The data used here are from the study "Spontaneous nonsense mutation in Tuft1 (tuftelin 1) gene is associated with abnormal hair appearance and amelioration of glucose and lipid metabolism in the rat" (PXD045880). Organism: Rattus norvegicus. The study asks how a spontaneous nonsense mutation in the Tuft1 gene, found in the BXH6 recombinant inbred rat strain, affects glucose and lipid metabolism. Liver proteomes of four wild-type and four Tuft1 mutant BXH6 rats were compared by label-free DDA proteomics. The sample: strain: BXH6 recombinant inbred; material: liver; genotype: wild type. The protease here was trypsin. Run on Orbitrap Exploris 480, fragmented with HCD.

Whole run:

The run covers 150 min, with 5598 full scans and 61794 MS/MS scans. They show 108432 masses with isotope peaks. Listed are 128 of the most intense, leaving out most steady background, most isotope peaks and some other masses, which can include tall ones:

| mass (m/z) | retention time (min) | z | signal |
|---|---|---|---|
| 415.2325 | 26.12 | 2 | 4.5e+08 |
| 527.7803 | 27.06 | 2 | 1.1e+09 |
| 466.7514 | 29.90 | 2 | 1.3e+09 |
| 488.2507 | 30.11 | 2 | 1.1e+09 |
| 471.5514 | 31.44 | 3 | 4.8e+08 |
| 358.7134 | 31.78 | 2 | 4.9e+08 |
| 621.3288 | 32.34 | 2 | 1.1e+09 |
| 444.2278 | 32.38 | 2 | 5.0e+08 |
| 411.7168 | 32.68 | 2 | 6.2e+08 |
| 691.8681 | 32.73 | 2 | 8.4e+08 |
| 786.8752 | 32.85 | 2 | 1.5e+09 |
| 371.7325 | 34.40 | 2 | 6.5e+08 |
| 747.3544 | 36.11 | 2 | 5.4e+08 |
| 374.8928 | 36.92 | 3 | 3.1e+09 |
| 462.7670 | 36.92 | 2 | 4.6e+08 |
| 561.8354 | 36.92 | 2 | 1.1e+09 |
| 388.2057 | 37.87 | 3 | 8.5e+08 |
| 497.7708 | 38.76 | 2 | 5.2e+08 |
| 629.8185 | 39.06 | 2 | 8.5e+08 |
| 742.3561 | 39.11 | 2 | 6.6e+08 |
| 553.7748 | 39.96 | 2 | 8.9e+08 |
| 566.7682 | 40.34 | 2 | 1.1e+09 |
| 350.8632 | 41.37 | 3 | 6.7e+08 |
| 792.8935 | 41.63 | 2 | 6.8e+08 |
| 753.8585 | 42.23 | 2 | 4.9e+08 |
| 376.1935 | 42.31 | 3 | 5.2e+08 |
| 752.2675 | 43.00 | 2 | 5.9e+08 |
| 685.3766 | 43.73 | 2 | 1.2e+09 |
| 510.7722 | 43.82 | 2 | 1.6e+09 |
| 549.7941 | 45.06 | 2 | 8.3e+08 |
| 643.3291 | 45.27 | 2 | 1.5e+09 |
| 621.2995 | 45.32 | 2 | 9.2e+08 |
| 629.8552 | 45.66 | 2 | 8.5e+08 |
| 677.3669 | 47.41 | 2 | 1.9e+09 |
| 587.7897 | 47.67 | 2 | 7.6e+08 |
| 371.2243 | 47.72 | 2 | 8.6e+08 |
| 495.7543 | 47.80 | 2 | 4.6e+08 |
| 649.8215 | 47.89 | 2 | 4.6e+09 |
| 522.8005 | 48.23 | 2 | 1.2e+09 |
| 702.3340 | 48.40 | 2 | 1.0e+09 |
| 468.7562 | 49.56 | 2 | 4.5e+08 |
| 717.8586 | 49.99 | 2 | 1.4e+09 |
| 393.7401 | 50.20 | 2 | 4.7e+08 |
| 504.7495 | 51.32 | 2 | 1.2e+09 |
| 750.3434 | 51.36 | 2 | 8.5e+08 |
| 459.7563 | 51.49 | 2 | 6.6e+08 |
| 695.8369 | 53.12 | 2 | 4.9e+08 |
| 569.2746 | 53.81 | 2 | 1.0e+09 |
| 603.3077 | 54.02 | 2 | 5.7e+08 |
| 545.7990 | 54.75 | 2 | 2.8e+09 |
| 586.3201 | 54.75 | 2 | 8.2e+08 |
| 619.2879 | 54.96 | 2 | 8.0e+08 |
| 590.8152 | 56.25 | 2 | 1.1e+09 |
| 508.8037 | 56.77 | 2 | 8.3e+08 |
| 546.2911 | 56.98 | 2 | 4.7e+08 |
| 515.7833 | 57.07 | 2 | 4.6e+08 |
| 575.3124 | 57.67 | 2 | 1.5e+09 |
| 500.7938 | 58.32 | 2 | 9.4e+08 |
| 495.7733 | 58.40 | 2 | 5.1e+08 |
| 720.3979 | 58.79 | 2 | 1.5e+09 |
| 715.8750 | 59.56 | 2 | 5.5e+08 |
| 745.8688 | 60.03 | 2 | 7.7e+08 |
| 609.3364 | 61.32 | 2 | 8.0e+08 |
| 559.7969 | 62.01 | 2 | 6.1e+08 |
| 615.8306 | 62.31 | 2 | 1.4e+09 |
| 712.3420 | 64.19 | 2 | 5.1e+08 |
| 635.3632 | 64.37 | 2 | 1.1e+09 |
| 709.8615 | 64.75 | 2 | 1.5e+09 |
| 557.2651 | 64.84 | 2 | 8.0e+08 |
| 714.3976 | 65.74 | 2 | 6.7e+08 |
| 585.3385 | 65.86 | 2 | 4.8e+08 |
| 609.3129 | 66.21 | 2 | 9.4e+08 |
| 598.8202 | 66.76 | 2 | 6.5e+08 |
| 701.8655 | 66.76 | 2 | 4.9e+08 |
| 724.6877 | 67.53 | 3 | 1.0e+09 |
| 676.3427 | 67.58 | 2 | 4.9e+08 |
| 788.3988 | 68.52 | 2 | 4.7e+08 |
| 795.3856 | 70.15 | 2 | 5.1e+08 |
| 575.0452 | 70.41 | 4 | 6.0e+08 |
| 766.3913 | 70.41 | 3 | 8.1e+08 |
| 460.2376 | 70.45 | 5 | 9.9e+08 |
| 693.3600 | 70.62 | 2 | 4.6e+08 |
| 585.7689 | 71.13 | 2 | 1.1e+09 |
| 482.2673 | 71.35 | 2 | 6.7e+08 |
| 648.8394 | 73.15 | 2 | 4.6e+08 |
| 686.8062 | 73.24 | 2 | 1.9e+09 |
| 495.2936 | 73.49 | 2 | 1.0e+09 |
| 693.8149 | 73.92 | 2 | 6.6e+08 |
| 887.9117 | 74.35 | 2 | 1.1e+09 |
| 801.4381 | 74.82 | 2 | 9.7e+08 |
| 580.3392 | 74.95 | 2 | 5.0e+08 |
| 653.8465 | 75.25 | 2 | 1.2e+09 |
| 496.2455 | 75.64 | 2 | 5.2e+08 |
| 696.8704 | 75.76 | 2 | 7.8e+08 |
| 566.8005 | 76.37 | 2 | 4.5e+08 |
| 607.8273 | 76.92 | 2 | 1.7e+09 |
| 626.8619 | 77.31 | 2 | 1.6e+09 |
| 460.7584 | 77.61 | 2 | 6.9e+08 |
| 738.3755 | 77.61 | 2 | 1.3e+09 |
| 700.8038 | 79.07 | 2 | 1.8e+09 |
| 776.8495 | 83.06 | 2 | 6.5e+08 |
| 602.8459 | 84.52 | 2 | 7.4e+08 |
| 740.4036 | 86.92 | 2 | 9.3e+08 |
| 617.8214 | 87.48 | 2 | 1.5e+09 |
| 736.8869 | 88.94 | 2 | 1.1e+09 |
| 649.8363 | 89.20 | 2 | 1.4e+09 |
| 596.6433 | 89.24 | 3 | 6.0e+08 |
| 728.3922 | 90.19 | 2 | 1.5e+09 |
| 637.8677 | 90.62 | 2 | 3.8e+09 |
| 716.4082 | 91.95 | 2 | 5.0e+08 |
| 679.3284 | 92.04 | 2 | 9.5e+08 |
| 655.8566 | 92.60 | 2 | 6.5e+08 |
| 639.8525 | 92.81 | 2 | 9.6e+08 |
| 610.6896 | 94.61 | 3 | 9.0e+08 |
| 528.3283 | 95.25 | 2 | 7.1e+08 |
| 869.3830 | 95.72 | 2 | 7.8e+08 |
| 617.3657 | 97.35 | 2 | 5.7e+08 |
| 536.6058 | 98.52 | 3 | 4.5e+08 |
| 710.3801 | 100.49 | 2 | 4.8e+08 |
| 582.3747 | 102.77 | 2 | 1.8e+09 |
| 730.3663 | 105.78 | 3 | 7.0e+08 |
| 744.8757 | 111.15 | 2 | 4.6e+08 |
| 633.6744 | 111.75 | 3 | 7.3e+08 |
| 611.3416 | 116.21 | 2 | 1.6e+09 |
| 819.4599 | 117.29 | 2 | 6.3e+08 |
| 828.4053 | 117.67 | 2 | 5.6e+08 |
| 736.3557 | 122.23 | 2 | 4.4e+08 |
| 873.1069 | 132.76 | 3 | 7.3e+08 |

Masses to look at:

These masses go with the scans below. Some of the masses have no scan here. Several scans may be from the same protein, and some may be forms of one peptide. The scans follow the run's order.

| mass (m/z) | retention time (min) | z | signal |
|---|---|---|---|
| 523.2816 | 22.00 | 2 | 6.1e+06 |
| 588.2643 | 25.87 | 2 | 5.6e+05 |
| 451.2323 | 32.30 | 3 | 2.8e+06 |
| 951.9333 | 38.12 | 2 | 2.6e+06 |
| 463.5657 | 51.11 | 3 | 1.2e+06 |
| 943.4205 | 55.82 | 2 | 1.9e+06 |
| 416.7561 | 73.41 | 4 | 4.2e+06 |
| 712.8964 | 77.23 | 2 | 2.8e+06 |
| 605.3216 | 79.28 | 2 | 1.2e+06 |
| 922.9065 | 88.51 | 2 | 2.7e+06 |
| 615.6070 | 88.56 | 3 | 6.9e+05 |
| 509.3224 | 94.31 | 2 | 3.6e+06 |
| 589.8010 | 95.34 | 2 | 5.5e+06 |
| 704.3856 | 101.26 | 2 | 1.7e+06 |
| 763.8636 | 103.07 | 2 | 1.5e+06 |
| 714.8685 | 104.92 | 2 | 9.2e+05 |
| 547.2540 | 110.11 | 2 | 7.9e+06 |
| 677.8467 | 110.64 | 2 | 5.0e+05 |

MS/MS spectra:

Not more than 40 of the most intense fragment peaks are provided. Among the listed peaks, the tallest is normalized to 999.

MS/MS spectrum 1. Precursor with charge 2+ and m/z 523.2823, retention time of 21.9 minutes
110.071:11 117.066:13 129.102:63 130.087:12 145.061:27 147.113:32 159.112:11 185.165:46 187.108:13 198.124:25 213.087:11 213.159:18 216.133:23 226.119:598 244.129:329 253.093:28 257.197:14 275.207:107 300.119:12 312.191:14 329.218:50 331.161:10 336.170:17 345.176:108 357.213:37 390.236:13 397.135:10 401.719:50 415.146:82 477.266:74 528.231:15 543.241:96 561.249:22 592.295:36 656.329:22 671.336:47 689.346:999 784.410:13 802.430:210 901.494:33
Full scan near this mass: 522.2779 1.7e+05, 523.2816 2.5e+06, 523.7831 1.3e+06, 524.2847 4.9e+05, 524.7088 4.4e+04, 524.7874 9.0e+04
Fragment annotation:
* 117.066 = a2
* 129.102 = y1-H2O
* 130.087 = y1-NH3
* 145.061 = b2
* 147.113 = y1
* 159.112 = int. SV-CO
* 185.165 = int. VL-CO
* 187.108 = int. SV
* 213.087 = int. PD
* 213.159 = int. VL
* 216.133 = a3
* 226.119 = b3-H2O
* 244.129 = b3
* 257.197 = y2-H2O
* 275.207 = y2
* 300.119 = int. PDS
* 329.218 = a4
* 331.161 = int. SDK
* 336.170 = y6-H2O²⁺
* 345.176 = y6²⁺
* 357.213 = b4
* 390.236 = y3
* 401.719 = y7²⁺
* 415.146 = int. PDSD
* 477.266 = y4
* 543.241 = int. PDSDK
* 592.295 = y5
* 656.329 = b7
* 671.336 = y6-H2O
* 689.346 = y6
* 802.430 = y7
* 901.494 = y8
Proposed peptides:
1. GSVLPDSDKK	high
Protein: Sterol carrier protein 2 (Scp2, P11915)

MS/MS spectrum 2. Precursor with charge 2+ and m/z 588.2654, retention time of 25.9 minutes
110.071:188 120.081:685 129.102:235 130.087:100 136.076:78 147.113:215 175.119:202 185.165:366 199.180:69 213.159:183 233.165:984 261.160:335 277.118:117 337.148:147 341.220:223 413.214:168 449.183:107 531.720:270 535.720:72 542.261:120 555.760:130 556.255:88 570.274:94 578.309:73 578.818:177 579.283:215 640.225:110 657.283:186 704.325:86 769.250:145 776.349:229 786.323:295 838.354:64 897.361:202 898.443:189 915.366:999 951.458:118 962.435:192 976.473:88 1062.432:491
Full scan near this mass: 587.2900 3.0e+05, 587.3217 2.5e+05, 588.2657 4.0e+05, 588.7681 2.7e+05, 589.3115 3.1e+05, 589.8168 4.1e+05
Fragment annotation:
* 110.071 = imm(H)
* 120.081 = imm(F)
* 129.102 = y1-H2O
* 130.087 = y1-NH3
* 147.113 = y1
* 233.165 = a2
* 261.160 = b2
* 277.118 = int. FE
* 413.214 = y3
* 449.183 = y7-H2O²⁺
* 531.720 = y8²⁺
* 542.261 = y4
* 657.283 = y5
* 786.323 = y6
* 897.361 = y7-H2O
* 915.366 = y7
* 1062.432 = y8
Proposed peptides:
1. LFEEDEHEK	high
Protein: Paralemmin A kinase anchor protein (Pakap, A0A8I6A5A3)

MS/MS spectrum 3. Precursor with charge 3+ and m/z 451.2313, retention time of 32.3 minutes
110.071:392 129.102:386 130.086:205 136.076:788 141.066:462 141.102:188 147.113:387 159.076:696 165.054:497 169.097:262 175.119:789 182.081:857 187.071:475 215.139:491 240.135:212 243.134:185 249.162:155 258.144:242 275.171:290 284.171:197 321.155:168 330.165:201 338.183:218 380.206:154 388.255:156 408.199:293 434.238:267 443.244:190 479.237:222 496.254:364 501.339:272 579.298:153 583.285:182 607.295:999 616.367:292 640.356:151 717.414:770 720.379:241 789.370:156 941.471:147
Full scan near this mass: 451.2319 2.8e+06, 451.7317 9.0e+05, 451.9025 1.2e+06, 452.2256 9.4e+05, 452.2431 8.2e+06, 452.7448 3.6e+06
Fragment annotation:
* 110.071 = imm(H)
* 129.102 = y1-H2O
* 130.086 = y1-NH3
* 147.113 = y1
* 215.139 = a2
* 243.134 = b2
* 284.171 = y2
* 496.254 = y4
* 583.285 = y5
* 941.471 = y9
Proposed peptides:
1. LEPAASSLSPDHK	fairly high
Protein: Paralemmin A kinase anchor protein (Pakap, A0A8I6A5A3)

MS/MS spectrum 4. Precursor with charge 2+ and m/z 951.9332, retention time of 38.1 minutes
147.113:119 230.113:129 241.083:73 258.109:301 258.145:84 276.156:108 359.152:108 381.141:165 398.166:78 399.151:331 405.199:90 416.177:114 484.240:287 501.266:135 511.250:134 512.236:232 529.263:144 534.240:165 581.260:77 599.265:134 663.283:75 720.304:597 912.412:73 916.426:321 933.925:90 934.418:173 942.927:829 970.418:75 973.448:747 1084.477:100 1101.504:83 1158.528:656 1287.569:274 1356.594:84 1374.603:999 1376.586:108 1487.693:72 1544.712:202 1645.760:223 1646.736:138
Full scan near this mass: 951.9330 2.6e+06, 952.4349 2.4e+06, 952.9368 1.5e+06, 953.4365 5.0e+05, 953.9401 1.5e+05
Fragment annotation:
* 147.113 = y1
* 230.113 = a2
* 241.083 = b2-NH3
* 258.109 = b2
* 258.145 = y2-H2O
* 276.156 = y2
* 359.152 = b3
* 398.166 = b4-H2O
* 399.151 = b4-NH3
* 405.199 = y3
* 416.177 = b4
* 501.266 = a5
* 511.250 = b5-H2O
* 512.236 = b5-NH3
* 529.263 = b5
* 534.240 = y4
* 599.265 = b6-NH3
* 663.283 = y5
* 720.304 = y6
* 912.412 = b9-H2O
* 916.426 = y8
* 942.927 = prec-H2O²⁺
* 970.418 = b10-NH3
* 973.448 = y9
* 1101.504 = y10
* 1158.528 = y11
* 1287.569 = y12
* 1356.594 = y13-H2O
* 1374.603 = y13
* 1487.693 = y14
* 1544.712 = y15
* 1645.760 = y16
Proposed peptides:
1. QETGISEGQGPVGEEEEK	high
Protein: Density-regulated protein (Denr, B0BNB2)

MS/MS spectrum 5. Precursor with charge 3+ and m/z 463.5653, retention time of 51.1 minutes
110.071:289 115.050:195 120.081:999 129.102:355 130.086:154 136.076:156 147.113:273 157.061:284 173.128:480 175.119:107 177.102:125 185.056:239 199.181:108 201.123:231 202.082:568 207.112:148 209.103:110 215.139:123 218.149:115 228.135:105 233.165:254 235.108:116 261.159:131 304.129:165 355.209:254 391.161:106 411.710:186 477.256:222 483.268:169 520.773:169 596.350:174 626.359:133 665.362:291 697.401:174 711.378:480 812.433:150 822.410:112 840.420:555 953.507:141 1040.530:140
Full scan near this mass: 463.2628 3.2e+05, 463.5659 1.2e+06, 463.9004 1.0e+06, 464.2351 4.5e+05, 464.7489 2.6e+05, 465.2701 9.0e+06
Fragment annotation:
* 110.071 = imm(H)
* 120.081 = imm(F)
* 129.102 = y1-H2O
* 130.086 = y1-NH3
* 147.113 = y1
* 185.056 = b2-NH3
* 201.123 = y2-NH3
* 202.082 = b2
* 207.112 = int. FS-CO
* 209.103 = int. HA
* 218.149 = y2
* 235.108 = int. FS
* 355.209 = y3
* 411.710 = y7-H2O²⁺
* 477.256 = y8²⁺
* 483.268 = y4
* 520.773 = y9²⁺
* 596.350 = y5
* 711.378 = y6
* 822.410 = y7-H2O
* 840.420 = y7
* 953.507 = y8
* 1040.530 = y9
Proposed peptides:
1. SNFSLEDIQHAK	high
Protein: 3-keto-steroid reductase/17-beta-hydroxysteroid dehydrogenase 7 (Hsd17b7, Q62904)

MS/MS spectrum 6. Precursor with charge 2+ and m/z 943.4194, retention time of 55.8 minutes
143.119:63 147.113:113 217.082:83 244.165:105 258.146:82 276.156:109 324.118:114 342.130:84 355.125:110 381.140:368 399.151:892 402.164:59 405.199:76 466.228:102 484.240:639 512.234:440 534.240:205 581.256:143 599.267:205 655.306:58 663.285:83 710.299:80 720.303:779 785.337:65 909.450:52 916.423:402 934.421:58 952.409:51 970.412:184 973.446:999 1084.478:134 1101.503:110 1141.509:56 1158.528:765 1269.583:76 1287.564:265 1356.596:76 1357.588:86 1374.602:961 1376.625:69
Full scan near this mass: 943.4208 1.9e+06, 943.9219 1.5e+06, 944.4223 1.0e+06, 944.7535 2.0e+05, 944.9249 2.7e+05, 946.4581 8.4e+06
Compared with scan 4, this peptide measures about 17.03 Da lighter. The peaks in common include that scan's y5, y6, y8, y9, y10, y11, y12 and y13. Shifted by that mass: that scan's b3 to 342.130, b4 to 399.151, b5 to 512.234.
Fragment annotation:
* 147.113 = y1
* 217.082 = int. SE
* 258.146 = y2-H2O
* 276.156 = y2
* 324.118 = b3-H2O
* 342.130 = b3
* 381.140 = b4-H2O
* 399.151 = b4
* 402.164 = int. SEGQ
* 405.199 = y3
* 484.240 = a5
* 512.234 = b5
* 534.240 = y4
* 581.256 = b6-H2O
* 599.267 = b6
* 663.285 = y5
* 710.299 = b7-H2O
* 720.303 = y6
* 785.337 = b8
* 916.423 = y8
* 934.421 = prec-H2O²⁺
* 970.412 = b10
* 973.446 = y9
* 1084.478 = y10-NH3
* 1101.503 = y10
* 1141.509 = y11-NH3
* 1158.528 = y11
* 1287.564 = y12
* 1356.596 = y13-H2O
* 1357.588 = y13-H2O iso1
* 1374.602 = y13
Proposed peptides:
1. [-17.0265]-QETGISEGQGPVGEEEEK	high
Protein: Density-regulated protein (Denr, B0BNB2)

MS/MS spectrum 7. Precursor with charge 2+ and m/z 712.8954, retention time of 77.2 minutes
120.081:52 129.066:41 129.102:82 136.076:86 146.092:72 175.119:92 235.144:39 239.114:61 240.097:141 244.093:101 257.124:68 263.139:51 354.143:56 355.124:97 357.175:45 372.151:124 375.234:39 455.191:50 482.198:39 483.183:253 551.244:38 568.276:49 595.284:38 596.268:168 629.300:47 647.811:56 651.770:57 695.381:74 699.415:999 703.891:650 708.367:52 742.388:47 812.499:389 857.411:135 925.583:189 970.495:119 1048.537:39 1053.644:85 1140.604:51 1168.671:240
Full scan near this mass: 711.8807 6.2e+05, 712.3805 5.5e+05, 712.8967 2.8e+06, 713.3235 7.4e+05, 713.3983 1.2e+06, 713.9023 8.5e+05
Fragment annotation:
* 175.119 = y1
* 239.114 = b2-H2O
* 240.097 = b2-NH3
* 244.093 = int. QD
* 257.124 = b2
* 354.143 = b3-H2O
* 355.124 = b3-NH3
* 357.175 = int. DQL
* 372.151 = b3
* 375.234 = y3
* 482.198 = b4-H2O
* 483.183 = b4-NH3
* 595.284 = b5-H2O
* 596.268 = b5-NH3
* 699.415 = y6
* 703.891 = prec-H2O²⁺
* 708.367 = b6-H2O
* 812.499 = y7
* 925.583 = y8
* 1053.644 = y9
* 1168.671 = y10
Proposed peptides:
1. QQDQLLPNLTVR	high
Protein: ATP-binding cassette sub-family G member 8 (Abcg8, P58428)
Probable second peptide in the scan: GVEGLIDIENPNR, charge 2, m/z 713.37; its peaks: y5 629.300, y6 742.388, y7 857.411, y8 970.495, y10 1140.604

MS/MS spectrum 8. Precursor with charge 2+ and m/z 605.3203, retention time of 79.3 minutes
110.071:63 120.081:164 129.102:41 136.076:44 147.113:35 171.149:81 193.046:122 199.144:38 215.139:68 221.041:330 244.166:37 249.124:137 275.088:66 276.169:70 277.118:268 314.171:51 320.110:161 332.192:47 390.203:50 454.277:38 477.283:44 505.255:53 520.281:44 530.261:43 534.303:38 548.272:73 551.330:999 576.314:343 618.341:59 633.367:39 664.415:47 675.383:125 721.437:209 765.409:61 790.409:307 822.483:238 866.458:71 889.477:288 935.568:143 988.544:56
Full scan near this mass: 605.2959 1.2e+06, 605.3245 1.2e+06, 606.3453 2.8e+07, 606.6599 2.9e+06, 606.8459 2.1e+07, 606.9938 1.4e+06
Fragment annotation:
* 120.081 = imm(F)
* 505.255 = y4
* 618.341 = y5
* 765.409 = y6
* 866.458 = y7
Proposed peptides:
1. ETLTFIAQMR	fairly high
Protein: ATP-binding cassette sub-family G member 8 (Abcg8, P58428)

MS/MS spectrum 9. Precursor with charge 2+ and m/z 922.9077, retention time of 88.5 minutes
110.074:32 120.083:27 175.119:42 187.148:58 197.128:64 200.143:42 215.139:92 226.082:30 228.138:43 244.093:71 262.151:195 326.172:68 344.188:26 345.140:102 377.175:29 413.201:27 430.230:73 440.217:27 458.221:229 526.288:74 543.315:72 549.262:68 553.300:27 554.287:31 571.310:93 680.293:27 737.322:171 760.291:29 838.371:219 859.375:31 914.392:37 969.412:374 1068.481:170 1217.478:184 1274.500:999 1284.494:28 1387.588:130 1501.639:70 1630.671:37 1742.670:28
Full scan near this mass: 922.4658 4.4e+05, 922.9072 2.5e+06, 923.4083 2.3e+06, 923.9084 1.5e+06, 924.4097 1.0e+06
Fragment annotation:
* 175.119 = y1
* 187.148 = a2
* 197.128 = b2-H2O
* 215.139 = b2
* 226.082 = int. EN-H2O
* 244.093 = int. EN
* 262.151 = y2
* 326.172 = b3-H2O
* 345.140 = int. TEN
* 377.175 = y3
* 430.230 = a4
* 440.217 = b4-H2O
* 458.221 = b4
* 543.315 = a5
* 549.262 = y5
* 553.300 = b5-H2O
* 554.287 = b5-NH3
* 571.310 = b5
* 680.293 = y6
* 737.322 = y7
* 760.291 = b7-NH3
* 838.371 = y8
* 859.375 = b8-NH3
* 914.392 = prec-NH3²⁺
* 969.412 = y9
* 1068.481 = y10
* 1217.478 = y11
* 1274.500 = y12
* 1387.588 = y13
* 1501.639 = y14
* 1630.671 = y15
Proposed peptides:
1. ITENIGC[+45.9877]VMTGMTADSR	high
Protein: Proteasome subunit alpha type-6 (Psma6, P60901)

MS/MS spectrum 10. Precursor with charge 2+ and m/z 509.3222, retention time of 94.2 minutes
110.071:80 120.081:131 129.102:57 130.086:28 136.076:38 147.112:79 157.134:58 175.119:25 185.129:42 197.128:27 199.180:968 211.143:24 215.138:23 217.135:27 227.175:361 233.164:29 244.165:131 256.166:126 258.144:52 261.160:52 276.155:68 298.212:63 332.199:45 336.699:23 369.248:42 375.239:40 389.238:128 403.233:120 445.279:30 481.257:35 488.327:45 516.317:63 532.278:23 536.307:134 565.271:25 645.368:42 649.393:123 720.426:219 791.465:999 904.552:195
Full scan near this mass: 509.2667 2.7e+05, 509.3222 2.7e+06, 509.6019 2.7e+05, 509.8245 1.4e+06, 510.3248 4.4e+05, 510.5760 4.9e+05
Fragment annotation:
* 120.081 = imm(F)
* 129.102 = y1-H2O
* 130.086 = y1-NH3
* 147.112 = y1
* 157.134 = int. LA-CO
* 185.129 = int. LA
* 199.180 = a2
* 227.175 = b2
* 233.164 = int. LF-CO
* 256.166 = int. LAA
* 258.144 = y2-H2O
* 261.160 = int. LF
* 276.155 = y2
* 298.212 = b3
* 332.199 = int. ALF
* 369.248 = b4
* 389.238 = y3
* 403.233 = int. AALF
* 445.279 = int. ALFL
* 536.307 = y4
* 649.393 = y5
* 720.426 = y6
* 791.465 = y7
* 904.552 = y8
Proposed peptides:
1. LLAALFLEK	high
Protein: ATP-binding cassette sub-family G member 8 (Abcg8, P58428)

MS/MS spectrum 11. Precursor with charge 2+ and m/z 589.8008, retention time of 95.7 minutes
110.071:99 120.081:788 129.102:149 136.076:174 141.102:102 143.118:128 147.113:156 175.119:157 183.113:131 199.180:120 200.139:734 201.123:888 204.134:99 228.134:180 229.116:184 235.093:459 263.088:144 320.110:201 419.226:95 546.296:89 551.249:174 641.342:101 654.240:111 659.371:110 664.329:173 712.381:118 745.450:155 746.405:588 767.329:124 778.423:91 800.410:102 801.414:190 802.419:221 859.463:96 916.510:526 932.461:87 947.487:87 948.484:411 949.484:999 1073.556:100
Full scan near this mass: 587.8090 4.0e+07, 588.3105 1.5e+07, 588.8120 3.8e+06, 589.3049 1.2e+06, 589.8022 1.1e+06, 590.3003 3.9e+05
Fragment annotation:
* 175.119 = y1
* 235.093 = a2
* 263.088 = b2
* 320.110 = b3
* 659.371 = y5
* 746.405 = y6
* 916.510 = y8
Proposed peptides:
1. C[+45.9877]LGISLEELR	high
Protein: N-acetylgalactosamine kinase (Galk2, Q5XIG6)

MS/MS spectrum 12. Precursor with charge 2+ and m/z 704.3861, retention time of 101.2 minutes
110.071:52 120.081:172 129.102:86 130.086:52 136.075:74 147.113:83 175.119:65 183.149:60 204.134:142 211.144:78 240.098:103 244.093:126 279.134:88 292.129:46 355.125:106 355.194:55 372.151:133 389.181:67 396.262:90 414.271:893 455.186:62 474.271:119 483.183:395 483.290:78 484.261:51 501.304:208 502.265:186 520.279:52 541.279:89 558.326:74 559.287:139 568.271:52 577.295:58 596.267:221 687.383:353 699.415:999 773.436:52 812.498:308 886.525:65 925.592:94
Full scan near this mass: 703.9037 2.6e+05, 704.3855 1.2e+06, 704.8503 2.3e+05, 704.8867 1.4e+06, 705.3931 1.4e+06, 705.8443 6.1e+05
Against scan 7, the neutral mass is about 17.02 Da lighter. Recurring here: scan 7's y1, y6 and y7. Moved by the same mass: that scan's b3 to 355.125.
Fragment annotation:
* 175.119 = y1
* 240.098 = b2
* 355.125 = b3
* 372.151 = int. QDQ
* 455.186 = a4
* 483.183 = b4
* 568.271 = a5
* 596.267 = b5
* 699.415 = y6
* 812.498 = y7
Proposed peptides:
1. [-17.0265]-QQDQLLPNLTVR	high
Protein: ATP-binding cassette sub-family G member 8 (Abcg8, P58428)

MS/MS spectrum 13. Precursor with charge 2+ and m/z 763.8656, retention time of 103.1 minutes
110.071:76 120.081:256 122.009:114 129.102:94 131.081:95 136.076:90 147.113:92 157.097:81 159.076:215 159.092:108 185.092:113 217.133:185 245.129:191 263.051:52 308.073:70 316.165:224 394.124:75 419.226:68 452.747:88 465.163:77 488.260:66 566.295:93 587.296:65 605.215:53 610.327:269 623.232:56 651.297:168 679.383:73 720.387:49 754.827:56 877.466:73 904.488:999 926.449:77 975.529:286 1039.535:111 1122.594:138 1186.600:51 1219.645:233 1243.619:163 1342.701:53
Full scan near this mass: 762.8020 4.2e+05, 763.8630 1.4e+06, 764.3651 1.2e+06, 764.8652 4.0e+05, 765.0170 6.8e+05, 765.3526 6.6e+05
Fragment annotation:
* 120.081 = imm(F)
* 129.102 = y1-H2O
* 131.081 = a2
* 147.113 = y1
* 159.076 = b2
* 217.133 = int. PF-CO
* 245.129 = int. PF
* 308.073 = b3
* 316.165 = int. PFA
* 394.124 = int. C[+45.9877]PF
* 419.226 = y5
* 452.747 = y9²⁺
* 465.163 = int. AC[+45.9877]PF
* 566.295 = y6
* 605.215 = b6-H2O
* 610.327 = y12²⁺
* 623.232 = b6
* 679.383 = y7
* 904.488 = y9
* 975.529 = y10
* 1122.594 = y11
* 1219.645 = y12
Proposed peptides:
1. SAC[+45.9877]PFAPQLFGSAGK	high
Protein: Sterol carrier protein 2 (Scp2, P11915)

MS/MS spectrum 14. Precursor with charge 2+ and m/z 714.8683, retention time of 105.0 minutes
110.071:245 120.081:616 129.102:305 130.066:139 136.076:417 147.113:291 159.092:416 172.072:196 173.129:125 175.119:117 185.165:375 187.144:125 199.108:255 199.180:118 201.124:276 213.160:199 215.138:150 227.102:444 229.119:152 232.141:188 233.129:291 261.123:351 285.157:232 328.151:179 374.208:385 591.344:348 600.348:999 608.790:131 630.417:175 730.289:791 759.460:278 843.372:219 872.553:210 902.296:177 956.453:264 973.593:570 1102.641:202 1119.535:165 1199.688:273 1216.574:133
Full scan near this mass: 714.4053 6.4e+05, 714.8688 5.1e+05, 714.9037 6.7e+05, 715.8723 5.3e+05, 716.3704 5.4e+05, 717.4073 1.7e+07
Fragment annotation:
* 129.102 = y1-H2O
* 136.076 = imm(Y)
* 147.113 = y1
* 185.165 = a2
* 213.160 = b2
* 374.208 = int. IPY
* 608.790 = y10²⁺
* 730.289 = y6
* 843.372 = y7
* 956.453 = y8
* 1119.535 = y9
* 1216.574 = y10
Proposed peptides:
1. VIPYLIPYC[+45.9877]SSK	high
Protein: 17-beta-hydroxysteroid dehydrogenase 13 (Hsd17b13, Q5M875)
Probable second peptide in the scan: LDPETLESLGLIK, charge 2, m/z 714.41; its peaks: b2 229.119, y6 630.417, y7 759.460, y9 973.593, y10 1102.641, y11 1199.688

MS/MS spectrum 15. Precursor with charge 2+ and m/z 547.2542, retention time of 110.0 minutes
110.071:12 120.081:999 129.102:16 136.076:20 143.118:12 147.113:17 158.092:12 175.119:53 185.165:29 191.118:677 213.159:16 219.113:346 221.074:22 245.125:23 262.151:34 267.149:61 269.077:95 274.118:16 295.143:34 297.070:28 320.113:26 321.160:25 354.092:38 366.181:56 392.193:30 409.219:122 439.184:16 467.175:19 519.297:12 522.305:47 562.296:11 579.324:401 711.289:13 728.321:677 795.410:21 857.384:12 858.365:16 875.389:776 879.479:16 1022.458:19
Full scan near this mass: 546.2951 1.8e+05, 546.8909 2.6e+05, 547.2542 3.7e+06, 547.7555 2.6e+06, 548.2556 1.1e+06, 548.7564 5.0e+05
Fragment annotation:
* 120.081 = imm(F)
* 158.092 = y1-NH3
* 175.119 = y1
* 191.118 = a2
* 219.113 = b2
* 245.125 = y2-NH3
* 262.151 = y2
* 267.149 = int. FF-CO
* 269.077 = int. FC[+45.9877]-CO
* 295.143 = int. FF
* 297.070 = int. FC[+45.9877]
* 354.092 = int. FC[+45.9877]G
* 366.181 = b3
* 392.193 = y3-NH3
* 409.219 = y3
* 467.175 = int. FC[+45.9877]GI
* 522.305 = y4
* 562.296 = y5-NH3
* 579.324 = y5
* 711.289 = y6-NH3
* 728.321 = y6
* 857.384 = y7-H2O
* 858.365 = y7-NH3
* 875.389 = y7
* 1022.458 = y8
Proposed peptides:
1. AFFC[+45.9877]GIFSR	high
Protein: 3-keto-steroid reductase/17-beta-hydroxysteroid dehydrogenase 7 (Hsd17b7, Q62904)

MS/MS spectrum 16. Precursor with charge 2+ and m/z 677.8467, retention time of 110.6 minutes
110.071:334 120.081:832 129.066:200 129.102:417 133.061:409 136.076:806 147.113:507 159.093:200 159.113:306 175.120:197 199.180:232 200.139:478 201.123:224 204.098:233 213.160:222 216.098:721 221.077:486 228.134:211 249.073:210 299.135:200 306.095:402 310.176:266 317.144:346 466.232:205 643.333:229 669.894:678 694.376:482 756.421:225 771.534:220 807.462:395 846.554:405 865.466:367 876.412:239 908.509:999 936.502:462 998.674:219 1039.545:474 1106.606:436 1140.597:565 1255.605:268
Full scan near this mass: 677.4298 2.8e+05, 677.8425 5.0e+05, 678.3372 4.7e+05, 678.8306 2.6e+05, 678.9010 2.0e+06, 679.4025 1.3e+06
Fragment annotation:
* 120.081 = imm(F)
* 129.102 = y1-H2O
* 147.113 = y1
* 221.077 = a2
* 249.073 = b2
* 306.095 = b3
* 865.466 = y7
* 936.502 = y8
* 1106.606 = y10
* 1255.605 = y11
Proposed peptides:
1. VC[+45.9877]GLATFEIDLK	high
Protein: Density-regulated protein (Denr, B0BNB2)

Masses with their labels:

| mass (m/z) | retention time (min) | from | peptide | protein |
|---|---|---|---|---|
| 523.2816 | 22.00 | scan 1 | GSVLPDSDKK | Scp2 |
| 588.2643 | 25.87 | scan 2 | LFEEDEHEK | Pakap |
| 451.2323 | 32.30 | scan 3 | LEPAASSLSPDHK | Pakap |
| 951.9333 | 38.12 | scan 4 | QETGISEGQGPVGEEEEK | Denr |
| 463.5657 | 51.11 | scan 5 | SNFSLEDIQHAK | Hsd17b7 |
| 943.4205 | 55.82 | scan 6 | [-17.0265]-QETGISEGQGPVGEEEEK | Denr |
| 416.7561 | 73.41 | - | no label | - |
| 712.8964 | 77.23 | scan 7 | QQDQLLPNLTVR | Abcg8 |
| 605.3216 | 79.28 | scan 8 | ETLTFIAQMR | Abcg8 |
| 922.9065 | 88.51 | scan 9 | ITENIGC[+45.9877]VMTGMTADSR | Psma6 |
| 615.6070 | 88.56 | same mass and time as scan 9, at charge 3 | ITENIGC[+45.9877]VMTGMTADSR | Psma6 |
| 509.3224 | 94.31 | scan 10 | LLAALFLEK | Abcg8 |
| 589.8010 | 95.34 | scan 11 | C[+45.9877]LGISLEELR | Galk2 |
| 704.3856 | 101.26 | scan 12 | [-17.0265]-QQDQLLPNLTVR | Abcg8 |
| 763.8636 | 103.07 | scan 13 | SAC[+45.9877]PFAPQLFGSAGK | Scp2 |
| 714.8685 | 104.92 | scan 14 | VIPYLIPYC[+45.9877]SSK | Hsd17b13 |
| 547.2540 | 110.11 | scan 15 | AFFC[+45.9877]GIFSR | Hsd17b7 |
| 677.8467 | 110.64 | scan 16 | VC[+45.9877]GLATFEIDLK | Denr |

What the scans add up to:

- Scans 1 and 13: 2 peptides of Sterol carrier protein 2 (Scp2, P11915). These scans cover residues 154-168 and 483-492 of its 547 residues.
- Scans 2 and 3: 2 peptides of Paralemmin A kinase anchor protein (Pakap, A0A8I6A5A3). These scans cover residues 416-428 and 622-630 of its 1299 residues.
- Scans 4, 6 and 16: 2 peptides of Density-regulated protein (Denr, B0BNB2). These scans cover residues 72-89 and 127-138 of its 194 residues.
- Scans 5 and 15: 2 peptides of 3-keto-steroid reductase/17-beta-hydroxysteroid dehydrogenase 7 (Hsd17b7, Q62904). These scans cover residues 103-111 and 177-188 of its 334 residues.
- Scans 7, 8, 10 and 12: 3 peptides of ATP-binding cassette sub-family G member 8 (Abcg8, P58428). These scans cover residues 175-196 and 366-374 of its 694 residues.